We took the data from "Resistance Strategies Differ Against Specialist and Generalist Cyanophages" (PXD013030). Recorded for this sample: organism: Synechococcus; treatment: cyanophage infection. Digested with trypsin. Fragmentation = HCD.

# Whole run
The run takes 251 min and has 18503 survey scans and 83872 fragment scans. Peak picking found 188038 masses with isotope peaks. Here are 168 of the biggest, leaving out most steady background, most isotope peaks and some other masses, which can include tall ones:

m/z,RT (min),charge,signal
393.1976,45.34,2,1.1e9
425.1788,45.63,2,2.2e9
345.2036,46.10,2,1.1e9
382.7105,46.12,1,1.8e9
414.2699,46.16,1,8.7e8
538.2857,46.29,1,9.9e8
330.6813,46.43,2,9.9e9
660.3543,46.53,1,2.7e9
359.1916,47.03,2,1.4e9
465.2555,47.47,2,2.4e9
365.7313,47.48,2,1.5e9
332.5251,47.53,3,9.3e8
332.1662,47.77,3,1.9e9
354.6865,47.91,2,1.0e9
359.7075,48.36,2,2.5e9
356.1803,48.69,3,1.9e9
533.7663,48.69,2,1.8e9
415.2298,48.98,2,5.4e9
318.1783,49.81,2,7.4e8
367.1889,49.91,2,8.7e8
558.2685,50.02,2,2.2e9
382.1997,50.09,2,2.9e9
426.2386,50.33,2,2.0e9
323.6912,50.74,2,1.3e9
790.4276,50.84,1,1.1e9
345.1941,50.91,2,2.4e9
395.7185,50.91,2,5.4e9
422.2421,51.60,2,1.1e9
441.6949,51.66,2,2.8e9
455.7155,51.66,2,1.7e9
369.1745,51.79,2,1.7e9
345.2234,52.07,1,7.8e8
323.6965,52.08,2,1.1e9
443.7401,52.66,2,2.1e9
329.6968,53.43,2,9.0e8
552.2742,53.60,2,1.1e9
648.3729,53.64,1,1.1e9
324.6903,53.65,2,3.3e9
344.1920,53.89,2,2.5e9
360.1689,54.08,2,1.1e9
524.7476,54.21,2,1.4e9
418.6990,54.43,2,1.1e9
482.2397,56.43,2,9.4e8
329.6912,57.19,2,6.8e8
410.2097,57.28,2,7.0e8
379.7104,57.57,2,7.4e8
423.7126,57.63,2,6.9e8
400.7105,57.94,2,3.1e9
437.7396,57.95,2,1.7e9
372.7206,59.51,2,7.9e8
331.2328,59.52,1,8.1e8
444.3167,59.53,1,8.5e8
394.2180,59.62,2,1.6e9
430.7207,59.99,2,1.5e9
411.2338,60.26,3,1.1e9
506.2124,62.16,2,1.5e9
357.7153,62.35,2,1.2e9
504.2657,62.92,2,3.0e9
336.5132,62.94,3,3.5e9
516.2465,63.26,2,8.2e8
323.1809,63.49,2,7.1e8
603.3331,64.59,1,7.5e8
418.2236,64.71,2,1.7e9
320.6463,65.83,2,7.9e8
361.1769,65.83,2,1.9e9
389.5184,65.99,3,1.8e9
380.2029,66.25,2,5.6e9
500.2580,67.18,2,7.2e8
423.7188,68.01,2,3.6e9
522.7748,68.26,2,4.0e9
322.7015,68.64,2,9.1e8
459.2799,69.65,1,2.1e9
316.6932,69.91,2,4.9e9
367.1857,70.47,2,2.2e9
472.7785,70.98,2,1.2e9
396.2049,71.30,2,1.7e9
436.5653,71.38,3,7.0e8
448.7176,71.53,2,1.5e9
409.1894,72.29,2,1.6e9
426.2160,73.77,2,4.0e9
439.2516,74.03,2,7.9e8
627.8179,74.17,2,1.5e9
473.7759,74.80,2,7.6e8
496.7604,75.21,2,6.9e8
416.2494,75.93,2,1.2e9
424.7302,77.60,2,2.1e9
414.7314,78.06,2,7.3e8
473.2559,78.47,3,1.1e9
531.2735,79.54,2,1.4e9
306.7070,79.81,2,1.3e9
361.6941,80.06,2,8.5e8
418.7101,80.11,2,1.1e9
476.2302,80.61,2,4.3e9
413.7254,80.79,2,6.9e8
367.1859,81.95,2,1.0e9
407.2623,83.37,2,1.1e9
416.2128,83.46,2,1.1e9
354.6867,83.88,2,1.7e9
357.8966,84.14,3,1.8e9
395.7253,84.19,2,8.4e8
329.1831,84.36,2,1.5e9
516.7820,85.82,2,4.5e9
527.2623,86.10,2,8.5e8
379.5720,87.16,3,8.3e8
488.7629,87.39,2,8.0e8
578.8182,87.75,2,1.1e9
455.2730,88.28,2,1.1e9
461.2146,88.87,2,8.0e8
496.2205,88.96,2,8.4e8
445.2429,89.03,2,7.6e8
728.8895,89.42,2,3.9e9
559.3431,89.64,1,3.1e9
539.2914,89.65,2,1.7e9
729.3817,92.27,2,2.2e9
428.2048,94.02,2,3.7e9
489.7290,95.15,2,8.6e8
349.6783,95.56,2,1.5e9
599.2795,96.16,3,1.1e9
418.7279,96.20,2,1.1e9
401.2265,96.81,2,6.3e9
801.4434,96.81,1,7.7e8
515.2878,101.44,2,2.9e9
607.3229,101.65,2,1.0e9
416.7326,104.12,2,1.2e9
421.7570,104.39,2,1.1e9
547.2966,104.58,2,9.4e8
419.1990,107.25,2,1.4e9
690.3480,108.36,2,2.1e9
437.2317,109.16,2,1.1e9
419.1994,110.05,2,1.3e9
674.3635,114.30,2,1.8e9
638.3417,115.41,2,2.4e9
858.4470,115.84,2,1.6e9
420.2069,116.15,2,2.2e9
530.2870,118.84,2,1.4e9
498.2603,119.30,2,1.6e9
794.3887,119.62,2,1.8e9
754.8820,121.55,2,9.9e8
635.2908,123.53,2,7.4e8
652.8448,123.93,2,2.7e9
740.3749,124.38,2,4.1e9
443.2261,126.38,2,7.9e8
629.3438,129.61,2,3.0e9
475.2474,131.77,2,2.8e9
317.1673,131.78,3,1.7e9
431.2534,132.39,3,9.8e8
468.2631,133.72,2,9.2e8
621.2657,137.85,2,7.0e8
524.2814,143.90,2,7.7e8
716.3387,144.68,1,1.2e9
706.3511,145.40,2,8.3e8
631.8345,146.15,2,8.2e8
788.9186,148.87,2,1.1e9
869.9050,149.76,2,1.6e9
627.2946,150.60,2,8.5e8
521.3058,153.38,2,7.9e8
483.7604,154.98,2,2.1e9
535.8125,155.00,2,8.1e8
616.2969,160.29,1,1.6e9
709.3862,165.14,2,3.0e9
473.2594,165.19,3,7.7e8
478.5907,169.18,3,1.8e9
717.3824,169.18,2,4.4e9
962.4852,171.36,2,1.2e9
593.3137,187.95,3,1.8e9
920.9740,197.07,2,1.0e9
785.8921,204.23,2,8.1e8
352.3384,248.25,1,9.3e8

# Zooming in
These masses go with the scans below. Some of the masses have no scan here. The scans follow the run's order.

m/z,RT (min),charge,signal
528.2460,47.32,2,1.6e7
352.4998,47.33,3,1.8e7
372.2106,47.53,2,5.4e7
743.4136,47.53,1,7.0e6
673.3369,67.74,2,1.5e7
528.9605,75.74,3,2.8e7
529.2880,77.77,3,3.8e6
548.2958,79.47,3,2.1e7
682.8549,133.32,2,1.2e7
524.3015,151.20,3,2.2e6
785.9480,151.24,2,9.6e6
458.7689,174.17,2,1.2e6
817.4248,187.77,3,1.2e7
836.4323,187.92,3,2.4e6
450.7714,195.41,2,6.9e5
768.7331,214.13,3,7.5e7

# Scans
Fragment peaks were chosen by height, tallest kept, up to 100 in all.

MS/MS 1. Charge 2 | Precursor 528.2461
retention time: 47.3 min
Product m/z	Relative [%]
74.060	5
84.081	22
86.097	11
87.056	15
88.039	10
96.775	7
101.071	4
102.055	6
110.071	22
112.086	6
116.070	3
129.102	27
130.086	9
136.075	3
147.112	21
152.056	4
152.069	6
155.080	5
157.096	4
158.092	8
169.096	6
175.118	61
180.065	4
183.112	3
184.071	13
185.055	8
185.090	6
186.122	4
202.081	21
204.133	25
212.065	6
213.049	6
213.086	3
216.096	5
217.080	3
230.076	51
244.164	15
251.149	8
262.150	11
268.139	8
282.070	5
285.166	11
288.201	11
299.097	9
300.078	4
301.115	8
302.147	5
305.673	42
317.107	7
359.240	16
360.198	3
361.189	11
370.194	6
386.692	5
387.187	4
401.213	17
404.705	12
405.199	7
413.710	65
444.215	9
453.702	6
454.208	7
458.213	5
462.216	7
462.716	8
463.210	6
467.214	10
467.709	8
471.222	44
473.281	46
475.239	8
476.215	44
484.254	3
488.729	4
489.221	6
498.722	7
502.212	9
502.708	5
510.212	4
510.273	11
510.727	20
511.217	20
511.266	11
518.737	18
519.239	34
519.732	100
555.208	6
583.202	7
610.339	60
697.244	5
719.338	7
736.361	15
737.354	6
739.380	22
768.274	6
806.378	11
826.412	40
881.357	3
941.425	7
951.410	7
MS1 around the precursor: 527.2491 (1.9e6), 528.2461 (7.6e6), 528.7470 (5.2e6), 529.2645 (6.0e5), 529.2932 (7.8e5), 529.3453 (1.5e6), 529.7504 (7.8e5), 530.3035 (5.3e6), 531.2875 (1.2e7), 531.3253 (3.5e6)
Likeliest peptide: NDSEHNAIR
Match confidence: 99%
Other contenders: n/a
What each peak is:
175.12,y1
288.20,y2
359.24,y3
473.28,y4
610.34,y5
305.67,y5++
739.38,y6
370.19,y6++
826.41,y7
413.71,y7++
471.22,y8++
230.08,b2
317.11,b3
583.20,b5
697.24,b6
158.09,y1-NH3
361.19,y6-H2O++
404.71,y7-H2O++
405.20,y7-NH3++
462.22,y8-H2O++
212.07,b2-H2O
213.05,b2-NH3
299.10,b3-H2O
300.08,b3-NH3
87.06,a1
202.08,a2
555.21,a5
519.24,p-H2O++
519.73,p-NH3++
217.08,internal SE
86.10,immonium L/I
88.04,immonium D
102.06,immonium E
110.07,immonium H
112.09,immonium R-NH3
462.72,y8-H2O++ isotope

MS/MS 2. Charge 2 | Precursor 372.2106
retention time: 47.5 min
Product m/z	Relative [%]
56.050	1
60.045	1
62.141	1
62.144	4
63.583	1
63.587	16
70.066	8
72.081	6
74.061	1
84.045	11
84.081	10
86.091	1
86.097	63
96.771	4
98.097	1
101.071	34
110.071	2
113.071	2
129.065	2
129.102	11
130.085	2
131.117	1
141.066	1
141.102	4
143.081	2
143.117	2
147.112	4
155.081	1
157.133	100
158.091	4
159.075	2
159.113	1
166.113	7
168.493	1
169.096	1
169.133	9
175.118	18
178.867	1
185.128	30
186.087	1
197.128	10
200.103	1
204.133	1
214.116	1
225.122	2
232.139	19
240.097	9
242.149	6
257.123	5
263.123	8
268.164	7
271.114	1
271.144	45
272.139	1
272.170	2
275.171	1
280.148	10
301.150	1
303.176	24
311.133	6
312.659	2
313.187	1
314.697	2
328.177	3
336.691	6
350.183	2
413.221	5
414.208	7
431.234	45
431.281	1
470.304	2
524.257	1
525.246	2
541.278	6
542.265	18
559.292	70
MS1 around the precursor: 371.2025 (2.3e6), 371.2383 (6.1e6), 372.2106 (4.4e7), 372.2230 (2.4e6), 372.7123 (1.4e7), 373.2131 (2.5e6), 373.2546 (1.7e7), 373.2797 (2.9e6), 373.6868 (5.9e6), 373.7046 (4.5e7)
Likeliest peptide: ALQQAGR
Match confidence: 95%
Other contenders: n/a
What each peak is:
175.12,y1
232.14,y2
303.18,y3
431.23,y4
559.29,y5
280.15,y5++
336.69,y6++
185.13,b2
313.19,b3
158.09,y1-NH3
413.22,y4-H2O
414.21,y4-NH3
542.27,y5-NH3
328.18,y6-NH3++
157.13,a2
129.07,internal AG
200.10,internal QA
242.15,internal LQ
257.12,internal QQ
84.05,immonium Q-NH3
86.10,immonium L/I
101.07,immonium Q

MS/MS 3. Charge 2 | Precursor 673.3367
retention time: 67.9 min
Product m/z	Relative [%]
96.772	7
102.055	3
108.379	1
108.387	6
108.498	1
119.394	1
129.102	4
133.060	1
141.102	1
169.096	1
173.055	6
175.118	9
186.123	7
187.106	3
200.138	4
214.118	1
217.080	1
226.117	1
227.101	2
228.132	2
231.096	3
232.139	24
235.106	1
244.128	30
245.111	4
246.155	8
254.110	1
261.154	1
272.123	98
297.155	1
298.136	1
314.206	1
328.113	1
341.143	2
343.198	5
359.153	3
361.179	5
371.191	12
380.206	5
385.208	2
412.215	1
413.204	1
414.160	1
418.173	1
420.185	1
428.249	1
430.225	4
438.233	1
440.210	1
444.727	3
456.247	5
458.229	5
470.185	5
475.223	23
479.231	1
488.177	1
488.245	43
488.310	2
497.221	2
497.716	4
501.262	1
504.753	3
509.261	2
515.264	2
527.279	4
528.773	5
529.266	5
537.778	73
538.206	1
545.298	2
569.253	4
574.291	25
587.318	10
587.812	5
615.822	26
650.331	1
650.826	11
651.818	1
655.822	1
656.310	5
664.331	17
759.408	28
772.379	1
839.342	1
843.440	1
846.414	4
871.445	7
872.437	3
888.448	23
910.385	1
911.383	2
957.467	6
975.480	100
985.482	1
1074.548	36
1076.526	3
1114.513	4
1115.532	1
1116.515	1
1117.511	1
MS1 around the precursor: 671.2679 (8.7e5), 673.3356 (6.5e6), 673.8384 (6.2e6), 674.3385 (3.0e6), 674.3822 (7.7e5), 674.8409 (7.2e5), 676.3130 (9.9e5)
Likeliest peptide: DGVVSEK[+57.0215]VNEGR
Match confidence: 75%
Other contenders: other (25%)
What each peak is:
175.12,y1
232.14,y2
361.18,y3
475.22,y4
574.29,y5
759.41,y6
380.21,y6++
888.45,y7
444.73,y7++
975.48,y8
488.25,y8++
1074.55,y9
537.78,y9++
615.82,y11++
173.06,b2
272.12,b3
371.19,b4
772.38,b7
871.45,b8
985.48,b9
957.47,y8-H2O
528.77,y9-H2O++
529.27,y9-NH3++
254.11,b3-H2O
440.21,b5-H2O
569.25,b6-H2O
244.13,a3
343.20,a4
664.33,p-H2O++
169.10,internal VS-H2O
186.12,internal VN-CO
187.11,internal VS
214.12,internal VN
217.08,internal SE
501.26,internal VSEK[+57.0215]
102.06,immonium E

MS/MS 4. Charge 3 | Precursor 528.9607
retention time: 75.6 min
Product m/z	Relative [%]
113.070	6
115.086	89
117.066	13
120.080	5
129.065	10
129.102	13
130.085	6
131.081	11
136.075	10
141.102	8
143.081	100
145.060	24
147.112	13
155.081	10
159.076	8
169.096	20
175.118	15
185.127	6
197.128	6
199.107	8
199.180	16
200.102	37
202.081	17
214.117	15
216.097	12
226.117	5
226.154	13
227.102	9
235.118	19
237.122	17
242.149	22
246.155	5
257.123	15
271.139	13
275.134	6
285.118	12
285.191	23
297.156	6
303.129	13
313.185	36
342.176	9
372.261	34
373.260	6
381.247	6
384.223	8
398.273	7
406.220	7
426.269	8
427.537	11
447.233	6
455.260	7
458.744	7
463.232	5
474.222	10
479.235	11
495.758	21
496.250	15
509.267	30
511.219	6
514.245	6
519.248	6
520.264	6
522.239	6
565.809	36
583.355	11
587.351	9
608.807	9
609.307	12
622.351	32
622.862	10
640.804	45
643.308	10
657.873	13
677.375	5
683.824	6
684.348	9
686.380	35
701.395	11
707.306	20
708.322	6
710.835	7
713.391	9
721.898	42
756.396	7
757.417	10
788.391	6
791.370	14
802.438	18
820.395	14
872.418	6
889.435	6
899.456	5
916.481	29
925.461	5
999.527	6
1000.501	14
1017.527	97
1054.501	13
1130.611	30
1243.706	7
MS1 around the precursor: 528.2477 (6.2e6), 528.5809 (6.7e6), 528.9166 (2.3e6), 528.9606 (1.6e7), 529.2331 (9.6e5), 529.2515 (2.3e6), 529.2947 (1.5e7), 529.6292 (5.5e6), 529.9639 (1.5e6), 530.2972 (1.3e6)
Likeliest peptide: AAAGALITNTNSQPKK
Match confidence: 99%
Other contenders: n/a
What each peak is:
147.11,y1
372.26,y3
587.35,y5
701.40,y6
802.44,y7
916.48,y8
458.74,y8++
1017.53,y9
509.27,y9++
1130.61,y10
565.81,y10++
1243.71,y11
622.35,y11++
657.87,y12++
686.38,y13++
721.90,y14++
757.42,y15++
143.08,b2
214.12,b3
271.14,b4
342.18,b5
455.26,b6
129.10,y1-H2O
130.09,y1-NH3
242.15,y4-NH3++
899.46,y8-NH3
999.53,y9-H2O
1000.50,y9-NH3
677.38,y13-H2O++
713.39,y14-NH3++
115.09,a2
129.07,internal AG
185.13,internal AL
200.10,internal AAG
202.08,internal NS
216.10,internal TN
226.12,internal QP
226.15,internal PK
285.12,internal TNS-H2O
303.13,internal TNS
313.19,internal AGAL

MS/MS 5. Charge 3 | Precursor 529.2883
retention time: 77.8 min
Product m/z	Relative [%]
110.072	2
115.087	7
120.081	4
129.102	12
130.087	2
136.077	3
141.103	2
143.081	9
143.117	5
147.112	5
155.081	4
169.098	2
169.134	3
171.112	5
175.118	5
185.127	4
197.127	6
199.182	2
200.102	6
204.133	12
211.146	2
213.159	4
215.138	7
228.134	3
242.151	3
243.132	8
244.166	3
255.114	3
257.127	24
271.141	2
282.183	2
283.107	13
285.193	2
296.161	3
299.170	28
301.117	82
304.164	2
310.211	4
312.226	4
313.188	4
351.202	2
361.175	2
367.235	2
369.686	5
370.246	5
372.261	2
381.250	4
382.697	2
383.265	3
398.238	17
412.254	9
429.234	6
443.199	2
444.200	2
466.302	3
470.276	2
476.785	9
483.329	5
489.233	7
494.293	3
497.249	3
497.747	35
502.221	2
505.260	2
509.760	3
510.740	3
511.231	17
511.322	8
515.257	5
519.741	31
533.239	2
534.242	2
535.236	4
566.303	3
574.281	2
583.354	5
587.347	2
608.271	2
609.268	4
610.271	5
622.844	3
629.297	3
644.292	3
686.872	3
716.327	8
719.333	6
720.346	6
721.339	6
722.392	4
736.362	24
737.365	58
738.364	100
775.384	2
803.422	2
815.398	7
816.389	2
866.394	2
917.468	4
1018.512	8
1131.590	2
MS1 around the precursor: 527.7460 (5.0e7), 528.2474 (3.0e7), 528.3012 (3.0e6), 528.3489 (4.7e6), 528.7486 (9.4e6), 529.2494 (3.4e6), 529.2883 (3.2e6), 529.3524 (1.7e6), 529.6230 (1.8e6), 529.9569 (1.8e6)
Compared with scan 4, the neutral mass is about 0.98 Da heavier. Shared peaks include that scan's b2, b4, y1, y3 and y5. Shifted by that mass, divided by the ion's charge: scan 4's y7 to 803.42, y8 to 917.47, y9 to 1018.51, y9++ to 509.76, y10 to 1131.59.
Likeliest peptide: AAAGALITNTN[+0.9840]SQPKK
Match confidence: 70%
Other contenders: AAAGALITN[+0.9840]TNSQPKK (10%); other (20%)
Too few site-determining ions to place the modification firmly.
What each peak is for the leading candidate:
147.11,y1
372.26,y3
587.35,y5
803.42,y7
917.47,y8
1018.51,y9
509.76,y9++
1131.59,y10
566.30,y10++
622.84,y11++
686.87,y13++
722.39,y14++
143.08,b2
271.14,b4
129.10,y1-H2O
130.09,y1-NH3
242.15,y4-NH3++
115.09,a2

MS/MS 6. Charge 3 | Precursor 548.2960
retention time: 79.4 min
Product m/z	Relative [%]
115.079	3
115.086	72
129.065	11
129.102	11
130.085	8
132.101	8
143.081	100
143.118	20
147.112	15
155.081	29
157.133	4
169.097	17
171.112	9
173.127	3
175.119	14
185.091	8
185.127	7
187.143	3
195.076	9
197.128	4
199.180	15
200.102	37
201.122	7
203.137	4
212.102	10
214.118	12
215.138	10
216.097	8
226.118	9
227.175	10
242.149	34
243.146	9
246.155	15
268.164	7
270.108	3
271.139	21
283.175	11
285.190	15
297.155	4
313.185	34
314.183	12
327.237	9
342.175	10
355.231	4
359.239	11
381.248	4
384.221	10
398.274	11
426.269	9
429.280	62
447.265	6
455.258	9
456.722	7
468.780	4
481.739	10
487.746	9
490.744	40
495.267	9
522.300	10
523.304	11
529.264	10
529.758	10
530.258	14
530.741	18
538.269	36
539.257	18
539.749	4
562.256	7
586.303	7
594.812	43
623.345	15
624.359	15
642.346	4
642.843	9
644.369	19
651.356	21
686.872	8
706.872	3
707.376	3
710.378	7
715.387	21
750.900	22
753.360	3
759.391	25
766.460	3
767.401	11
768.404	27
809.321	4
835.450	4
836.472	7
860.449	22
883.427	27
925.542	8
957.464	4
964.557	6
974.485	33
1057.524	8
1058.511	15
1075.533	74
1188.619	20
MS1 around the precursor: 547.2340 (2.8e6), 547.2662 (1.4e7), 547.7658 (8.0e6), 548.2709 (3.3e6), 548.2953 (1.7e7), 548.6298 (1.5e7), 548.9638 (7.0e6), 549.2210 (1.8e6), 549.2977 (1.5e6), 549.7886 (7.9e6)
Relative to scan 4, this peptide measures about 58.01 Da heavier. The peaks in common include scan 4's b2, b3, b4, b5, b6 and y1. Shifted by that mass, divided by the ion's charge: that scan's y6 to 759.39, y7 to 860.45, y8 to 974.49, y8++ to 487.75, y9 to 1075.53.
Likeliest peptide: AAAGALITNTNSQPK[+58.0055]K
Match confidence: 60%
Other contenders: other (40%)
What each peak is:
147.11,y1
759.39,y6
860.45,y7
974.49,y8
487.75,y8++
1075.53,y9
538.27,y9++
1188.62,y10
594.81,y10++
651.36,y11++
686.87,y12++
715.39,y13++
750.90,y14++
143.08,b2
214.12,b3
271.14,b4
342.18,b5
455.26,b6
129.10,y1-H2O
130.09,y1-NH3
957.46,y8-NH3
1057.52,y9-H2O
1058.51,y9-NH3
529.26,y9-H2O++
529.76,y9-NH3++
586.30,y10-NH3++
642.35,y11-H2O++
642.84,y11-NH3++
706.87,y13-NH3++
115.09,a2
243.15,a4
314.18,a5
129.07,internal AG
157.13,internal AL-CO
185.13,internal AL
187.14,internal IT-CO
197.13,internal IT-H2O
199.18,internal LI-CO
200.10,internal AAG
215.14,internal IT
216.10,internal TN
226.12,internal QP
227.18,internal LI
242.15,internal GAL
313.19,internal AGAL
355.23,internal GALI
707.38,y13-NH3++ isotope

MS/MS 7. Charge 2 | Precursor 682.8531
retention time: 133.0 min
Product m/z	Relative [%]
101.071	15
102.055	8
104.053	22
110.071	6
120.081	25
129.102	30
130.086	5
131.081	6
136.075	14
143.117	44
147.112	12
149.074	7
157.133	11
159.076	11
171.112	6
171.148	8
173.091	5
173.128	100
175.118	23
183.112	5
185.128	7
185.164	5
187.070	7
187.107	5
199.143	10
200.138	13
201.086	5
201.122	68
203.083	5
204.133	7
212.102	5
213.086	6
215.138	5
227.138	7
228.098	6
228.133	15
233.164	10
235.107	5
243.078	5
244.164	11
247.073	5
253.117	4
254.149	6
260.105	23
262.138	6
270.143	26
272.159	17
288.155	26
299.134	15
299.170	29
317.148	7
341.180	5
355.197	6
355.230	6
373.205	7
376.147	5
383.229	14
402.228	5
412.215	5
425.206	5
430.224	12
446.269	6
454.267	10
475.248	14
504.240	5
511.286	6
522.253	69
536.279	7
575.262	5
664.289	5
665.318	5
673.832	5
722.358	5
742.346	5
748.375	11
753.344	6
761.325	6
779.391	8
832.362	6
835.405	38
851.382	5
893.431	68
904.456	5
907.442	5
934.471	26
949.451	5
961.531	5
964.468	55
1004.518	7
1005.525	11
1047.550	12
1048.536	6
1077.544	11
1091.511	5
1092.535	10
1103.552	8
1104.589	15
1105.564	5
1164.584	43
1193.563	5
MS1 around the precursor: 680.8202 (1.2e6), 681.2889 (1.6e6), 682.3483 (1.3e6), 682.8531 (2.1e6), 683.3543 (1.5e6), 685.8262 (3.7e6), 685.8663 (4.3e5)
Likeliest peptide: SASALVSC[+57.0215]AATVAR selected as M+1
Match confidence: 90%
Other contenders: n/a
What each peak is:
175.12,y1
446.27,y4
748.38,y7
835.41,y8
934.47,y9
1047.55,y10
159.08,b2
317.15,b4
430.22,b5
228.10,b3-H2O
299.13,b4-H2O
412.22,b5-H2O
511.29,b6-H2O
131.08,a2
673.83,p-NH3++

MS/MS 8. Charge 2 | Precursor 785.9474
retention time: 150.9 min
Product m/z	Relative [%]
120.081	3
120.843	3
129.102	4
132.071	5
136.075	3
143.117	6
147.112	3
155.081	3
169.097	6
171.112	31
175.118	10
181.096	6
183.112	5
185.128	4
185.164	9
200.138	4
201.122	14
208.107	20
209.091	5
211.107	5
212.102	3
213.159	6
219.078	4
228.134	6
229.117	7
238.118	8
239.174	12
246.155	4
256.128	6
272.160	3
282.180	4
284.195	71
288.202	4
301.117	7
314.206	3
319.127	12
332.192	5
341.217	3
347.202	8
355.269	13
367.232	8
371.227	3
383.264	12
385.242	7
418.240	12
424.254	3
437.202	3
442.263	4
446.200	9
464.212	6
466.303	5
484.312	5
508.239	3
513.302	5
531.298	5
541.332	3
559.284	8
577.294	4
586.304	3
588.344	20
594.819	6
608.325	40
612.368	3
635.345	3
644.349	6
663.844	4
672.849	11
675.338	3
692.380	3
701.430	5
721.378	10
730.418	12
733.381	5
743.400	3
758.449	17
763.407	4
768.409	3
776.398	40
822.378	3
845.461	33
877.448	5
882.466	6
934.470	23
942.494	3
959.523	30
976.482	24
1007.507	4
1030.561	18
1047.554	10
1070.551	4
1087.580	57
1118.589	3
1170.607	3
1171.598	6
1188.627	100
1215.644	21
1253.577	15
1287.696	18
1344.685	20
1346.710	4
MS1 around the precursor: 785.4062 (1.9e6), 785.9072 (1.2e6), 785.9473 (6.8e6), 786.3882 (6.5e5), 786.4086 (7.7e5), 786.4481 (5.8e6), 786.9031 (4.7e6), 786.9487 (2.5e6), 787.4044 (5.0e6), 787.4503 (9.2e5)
Likeliest peptide: VALVTGANSGLGLATAR
Match confidence: 99%
Other contenders: n/a
What each peak is:
175.12,y1
246.16,y2
347.20,y3
418.24,y4
588.34,y6
701.43,y7
758.45,y8
959.52,y10
1030.56,y11
1087.58,y12
1188.63,y13
594.82,y13++
1287.70,y14
644.35,y14++
171.11,b2
284.20,b3
383.26,b4
484.31,b5
541.33,b6
612.37,b7
942.49,y10-NH3
1070.55,y12-NH3
1170.61,y13-H2O
1171.60,y13-NH3
586.30,y13-NH3++
635.35,y14-H2O++
692.38,y15-NH3++
466.30,b5-H2O
143.12,a2
355.27,a4
183.11,internal VT-H2O
185.13,internal AL
185.16,internal LV-CO
201.12,internal VT
213.16,internal LV
228.13,internal GLG
314.21,internal LVT
341.22,internal GLGL
371.23,internal LVTG
385.24,internal ALVT
Further peaks fit a co-eluting peptide: EVEPALGNGNFLGQK (2+), giving y1 147.11, b2 229.12, y3 332.19, y7 763.41, y8 877.45, y9 934.47, y10 1047.55, y11 1118.59, y12 1215.64, y13 1344.69

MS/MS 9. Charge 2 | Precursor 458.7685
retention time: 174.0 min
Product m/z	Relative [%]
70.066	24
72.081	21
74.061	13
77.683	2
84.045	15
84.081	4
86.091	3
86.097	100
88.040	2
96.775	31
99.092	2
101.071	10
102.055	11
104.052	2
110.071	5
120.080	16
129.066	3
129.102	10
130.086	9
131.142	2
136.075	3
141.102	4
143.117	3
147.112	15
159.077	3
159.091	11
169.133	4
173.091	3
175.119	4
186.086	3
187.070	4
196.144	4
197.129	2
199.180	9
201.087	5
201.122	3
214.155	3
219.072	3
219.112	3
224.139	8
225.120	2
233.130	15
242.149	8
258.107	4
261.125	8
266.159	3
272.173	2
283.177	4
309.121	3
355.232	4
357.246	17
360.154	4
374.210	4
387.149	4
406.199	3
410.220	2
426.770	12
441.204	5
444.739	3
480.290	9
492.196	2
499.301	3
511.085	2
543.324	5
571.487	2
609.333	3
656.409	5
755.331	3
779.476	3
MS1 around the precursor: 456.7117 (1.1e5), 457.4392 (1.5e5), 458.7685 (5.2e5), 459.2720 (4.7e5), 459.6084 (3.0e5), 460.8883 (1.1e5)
Likeliest peptide: M[+15.9949]LLWPIK
Match confidence: 95%
Other contenders: n/a
What each peak is:
147.11,y1
357.25,y3
543.32,y4
656.41,y5
261.13,b2
374.21,b3
129.10,y1-H2O
130.09,y1-NH3
197.13,b2-CH4SO
233.13,a2
426.77,p-CH4SO++
70.07,immonium P
84.08,immonium K-NH3
86.10,immonium L/I
104.05,immonium M
159.09,immonium W

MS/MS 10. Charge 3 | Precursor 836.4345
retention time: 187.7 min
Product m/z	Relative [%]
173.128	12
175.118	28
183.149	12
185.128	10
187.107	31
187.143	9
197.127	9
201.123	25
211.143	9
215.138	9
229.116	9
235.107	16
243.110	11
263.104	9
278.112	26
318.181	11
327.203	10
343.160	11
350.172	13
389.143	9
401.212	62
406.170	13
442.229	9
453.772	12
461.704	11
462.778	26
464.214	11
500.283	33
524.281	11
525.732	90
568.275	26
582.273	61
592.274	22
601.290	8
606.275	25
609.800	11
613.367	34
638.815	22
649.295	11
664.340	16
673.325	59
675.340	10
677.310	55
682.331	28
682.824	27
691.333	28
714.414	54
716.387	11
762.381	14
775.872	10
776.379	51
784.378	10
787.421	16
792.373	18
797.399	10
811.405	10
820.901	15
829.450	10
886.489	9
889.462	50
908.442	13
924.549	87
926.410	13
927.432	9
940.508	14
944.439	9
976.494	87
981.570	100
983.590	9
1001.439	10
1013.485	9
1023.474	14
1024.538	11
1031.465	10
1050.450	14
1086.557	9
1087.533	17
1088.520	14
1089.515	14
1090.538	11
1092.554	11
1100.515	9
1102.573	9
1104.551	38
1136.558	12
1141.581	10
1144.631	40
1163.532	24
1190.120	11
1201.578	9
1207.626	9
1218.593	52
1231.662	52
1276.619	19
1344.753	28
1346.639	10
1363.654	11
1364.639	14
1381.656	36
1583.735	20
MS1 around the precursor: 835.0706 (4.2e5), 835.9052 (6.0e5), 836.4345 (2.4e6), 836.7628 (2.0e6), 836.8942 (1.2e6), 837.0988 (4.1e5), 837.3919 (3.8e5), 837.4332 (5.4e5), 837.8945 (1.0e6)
Likeliest peptide: [+57.0215]-APVGSSNHNEILSYGPLTLVPER
Match confidence: 50%
Other contenders: APVGSSNH[+57.0215]NEILSYGPLTLVPER (20%); APVGSSNHNE[+57.0215]ILSYGPLTLVPER (5%); other (25%)
Too few site-determining ions to place the modification firmly.
What each peak is for the leading candidate:
175.12,y1
401.21,y3
500.28,y4
613.37,y5
714.41,y6
924.55,y8
462.78,y8++
981.57,y9
1144.63,y10
1231.66,y11
1344.75,y12
1141.58,y21++
1190.12,y22++
1050.45,b10
525.73,b10++
1163.53,b11
582.27,b11++
1276.62,b12
638.82,b12++
1363.65,b13
682.33,b13++
1583.74,b15
792.37,b15++
1102.57,b21++
453.77,y8-H2O++
1346.64,b13-NH3
673.33,b13-H2O++
173.13,internal LS-CO
183.15,internal PL-CO
187.14,internal LT-CO
197.13,internal PV
201.12,internal LS
211.14,internal PL
215.14,internal LT

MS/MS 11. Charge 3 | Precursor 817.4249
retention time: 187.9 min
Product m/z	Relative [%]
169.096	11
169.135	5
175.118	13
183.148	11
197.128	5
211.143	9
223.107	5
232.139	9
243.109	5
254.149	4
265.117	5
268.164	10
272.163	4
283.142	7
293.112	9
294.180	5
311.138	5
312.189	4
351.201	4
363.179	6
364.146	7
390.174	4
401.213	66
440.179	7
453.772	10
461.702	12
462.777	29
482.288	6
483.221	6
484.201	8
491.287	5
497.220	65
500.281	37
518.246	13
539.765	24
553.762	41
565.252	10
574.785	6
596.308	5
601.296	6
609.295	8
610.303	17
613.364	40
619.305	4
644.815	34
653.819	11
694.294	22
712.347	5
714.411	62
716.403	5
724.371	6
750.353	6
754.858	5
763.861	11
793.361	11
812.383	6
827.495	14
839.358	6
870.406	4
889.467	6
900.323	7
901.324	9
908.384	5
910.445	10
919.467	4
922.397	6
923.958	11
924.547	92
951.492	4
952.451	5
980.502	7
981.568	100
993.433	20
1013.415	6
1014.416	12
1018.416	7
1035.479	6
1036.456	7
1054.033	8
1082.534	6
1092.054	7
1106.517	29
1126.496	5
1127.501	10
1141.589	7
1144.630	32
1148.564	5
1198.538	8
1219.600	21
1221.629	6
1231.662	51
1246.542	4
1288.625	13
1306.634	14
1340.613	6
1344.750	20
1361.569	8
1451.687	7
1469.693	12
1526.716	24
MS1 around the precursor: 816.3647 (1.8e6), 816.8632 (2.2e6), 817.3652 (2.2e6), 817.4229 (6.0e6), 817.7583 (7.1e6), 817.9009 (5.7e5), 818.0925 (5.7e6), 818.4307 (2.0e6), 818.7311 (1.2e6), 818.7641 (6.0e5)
Likeliest peptide: APVGSSNHNEILSYGPLTLVPER
Match confidence: 99%
Other contenders: n/a
What each peak is:
175.12,y1
401.21,y3
500.28,y4
613.36,y5
714.41,y6
827.50,y7
924.55,y8
462.78,y8++
981.57,y9
491.29,y9++
1144.63,y10
1231.66,y11
1344.75,y12
1092.05,y20++
1141.59,y21++
169.10,b2
268.16,b3
750.35,b8
993.43,b10
497.22,b10++
1106.52,b11
553.76,b11++
1219.60,b12
610.30,b12++
1306.63,b13
653.82,b13++
1469.69,b14
1526.72,b15
763.86,b15++
812.38,b16++
453.77,y8-H2O++
482.29,y9-H2O++
601.30,b12-H2O++
1288.63,b13-H2O
644.82,b13-H2O++
1451.69,b14-H2O
754.86,b15-H2O++
910.45,b18-H2O++
183.15,internal PL-CO
197.13,internal PV
211.14,internal PL
254.15,internal PVG
294.18,internal PLT-H2O
312.19,internal PLT
Further peaks fit a co-eluting peptide: FYEIMQVYGM[+15.9949]PLK (2+), giving b2 311.14, b3 440.18, y6 724.37, y8 951.49, y9 1082.53

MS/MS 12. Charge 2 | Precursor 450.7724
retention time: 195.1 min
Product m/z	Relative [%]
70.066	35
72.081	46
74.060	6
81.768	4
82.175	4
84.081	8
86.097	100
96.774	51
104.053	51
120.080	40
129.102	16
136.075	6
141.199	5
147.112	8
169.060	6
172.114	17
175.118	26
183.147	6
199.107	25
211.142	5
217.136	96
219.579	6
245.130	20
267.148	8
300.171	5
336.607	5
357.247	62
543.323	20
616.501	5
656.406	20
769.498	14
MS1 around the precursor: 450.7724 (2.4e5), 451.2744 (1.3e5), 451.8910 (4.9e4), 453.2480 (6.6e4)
Compared with scan 9, the neutral mass is about 15.99 Da lighter. The peaks in common include that scan's y1, y3, y4 and y5. Moved by the same mass: that scan's b2 to 245.13.
Likeliest peptide: MLLWPIK
Match confidence: 99%
Other contenders: n/a
What each peak is:
147.11,y1
357.25,y3
543.32,y4
656.41,y5
769.50,y6
245.13,b2
129.10,y1-H2O
217.14,a2
183.15,internal PI-CO
211.14,internal PI
70.07,immonium P
84.08,immonium K-NH3
86.10,immonium L/I
104.05,immonium M

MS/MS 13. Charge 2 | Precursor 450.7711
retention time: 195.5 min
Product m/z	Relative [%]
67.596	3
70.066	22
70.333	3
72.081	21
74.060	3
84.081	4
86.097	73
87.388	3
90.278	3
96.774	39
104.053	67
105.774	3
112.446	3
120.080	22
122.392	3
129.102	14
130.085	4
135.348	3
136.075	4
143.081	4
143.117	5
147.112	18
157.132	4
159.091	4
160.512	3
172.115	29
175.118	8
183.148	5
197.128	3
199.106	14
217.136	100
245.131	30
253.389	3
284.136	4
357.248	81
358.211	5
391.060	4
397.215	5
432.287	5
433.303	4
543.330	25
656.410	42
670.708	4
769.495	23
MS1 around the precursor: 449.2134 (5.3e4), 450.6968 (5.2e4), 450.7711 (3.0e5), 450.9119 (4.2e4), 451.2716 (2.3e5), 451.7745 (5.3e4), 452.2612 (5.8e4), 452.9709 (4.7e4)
Same precursor as scan 12 and at about the same time. Shared peaks include scan 12's b2, y1, y3, y4, y5 and y6.
Likeliest peptide: MLLWPIK
Match confidence: 99%
Other contenders: n/a
What each peak is:
147.11,y1
357.25,y3
543.33,y4
656.41,y5
769.50,y6
245.13,b2
358.21,b3
129.10,y1-H2O
130.09,y1-NH3
217.14,a2
284.14,internal WP
70.07,immonium P
84.08,immonium K-NH3
86.10,immonium L/I
104.05,immonium M
159.09,immonium W

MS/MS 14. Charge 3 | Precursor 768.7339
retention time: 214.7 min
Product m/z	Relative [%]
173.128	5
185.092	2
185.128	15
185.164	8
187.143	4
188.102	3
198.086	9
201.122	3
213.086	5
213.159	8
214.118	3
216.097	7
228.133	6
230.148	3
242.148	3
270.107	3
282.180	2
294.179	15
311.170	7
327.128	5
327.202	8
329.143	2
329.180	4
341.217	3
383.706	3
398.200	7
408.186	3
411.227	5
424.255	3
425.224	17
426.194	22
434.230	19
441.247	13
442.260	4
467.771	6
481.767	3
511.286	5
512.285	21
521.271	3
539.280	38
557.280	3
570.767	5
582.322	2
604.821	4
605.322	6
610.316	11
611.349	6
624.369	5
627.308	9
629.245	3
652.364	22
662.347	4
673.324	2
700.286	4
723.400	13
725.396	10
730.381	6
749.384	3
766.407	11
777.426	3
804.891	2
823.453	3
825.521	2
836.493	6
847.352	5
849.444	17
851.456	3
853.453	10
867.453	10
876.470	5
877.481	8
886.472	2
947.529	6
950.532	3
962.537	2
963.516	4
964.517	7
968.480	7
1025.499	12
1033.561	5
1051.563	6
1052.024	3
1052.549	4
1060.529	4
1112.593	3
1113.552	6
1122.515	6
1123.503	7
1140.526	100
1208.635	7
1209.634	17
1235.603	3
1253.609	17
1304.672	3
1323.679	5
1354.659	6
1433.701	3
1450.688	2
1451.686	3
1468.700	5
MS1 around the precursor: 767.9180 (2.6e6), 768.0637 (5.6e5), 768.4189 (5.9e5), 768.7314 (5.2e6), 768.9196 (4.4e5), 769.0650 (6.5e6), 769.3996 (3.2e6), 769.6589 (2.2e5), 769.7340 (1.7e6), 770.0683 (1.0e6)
Likeliest peptide: none found

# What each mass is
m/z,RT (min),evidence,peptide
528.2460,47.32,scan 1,NDSEHNAIR
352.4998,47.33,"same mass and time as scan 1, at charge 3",NDSEHNAIR
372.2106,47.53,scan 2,ALQQAGR
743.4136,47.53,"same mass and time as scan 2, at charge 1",ALQQAGR
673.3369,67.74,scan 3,DGVVSEK[+57.0215]VNEGR (uncertain)
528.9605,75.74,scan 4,AAAGALITNTNSQPKK
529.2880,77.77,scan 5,AAAGALITNTN[+0.9840]SQPKK (site uncertain)
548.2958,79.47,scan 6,AAAGALITNTNSQPK[+58.0055]K (uncertain)
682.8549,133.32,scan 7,SASALVSC[+57.0215]AATVAR selected as M+1
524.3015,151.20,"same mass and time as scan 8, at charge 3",VALVTGANSGLGLATAR
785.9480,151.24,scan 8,VALVTGANSGLGLATAR
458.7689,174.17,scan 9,M[+15.9949]LLWPIK
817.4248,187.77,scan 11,APVGSSNHNEILSYGPLTLVPER
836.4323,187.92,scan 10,[+57.0215]-APVGSSNHNEILSYGPLTLVPER (uncertain)
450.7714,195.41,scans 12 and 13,MLLWPIK
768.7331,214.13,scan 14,unassigned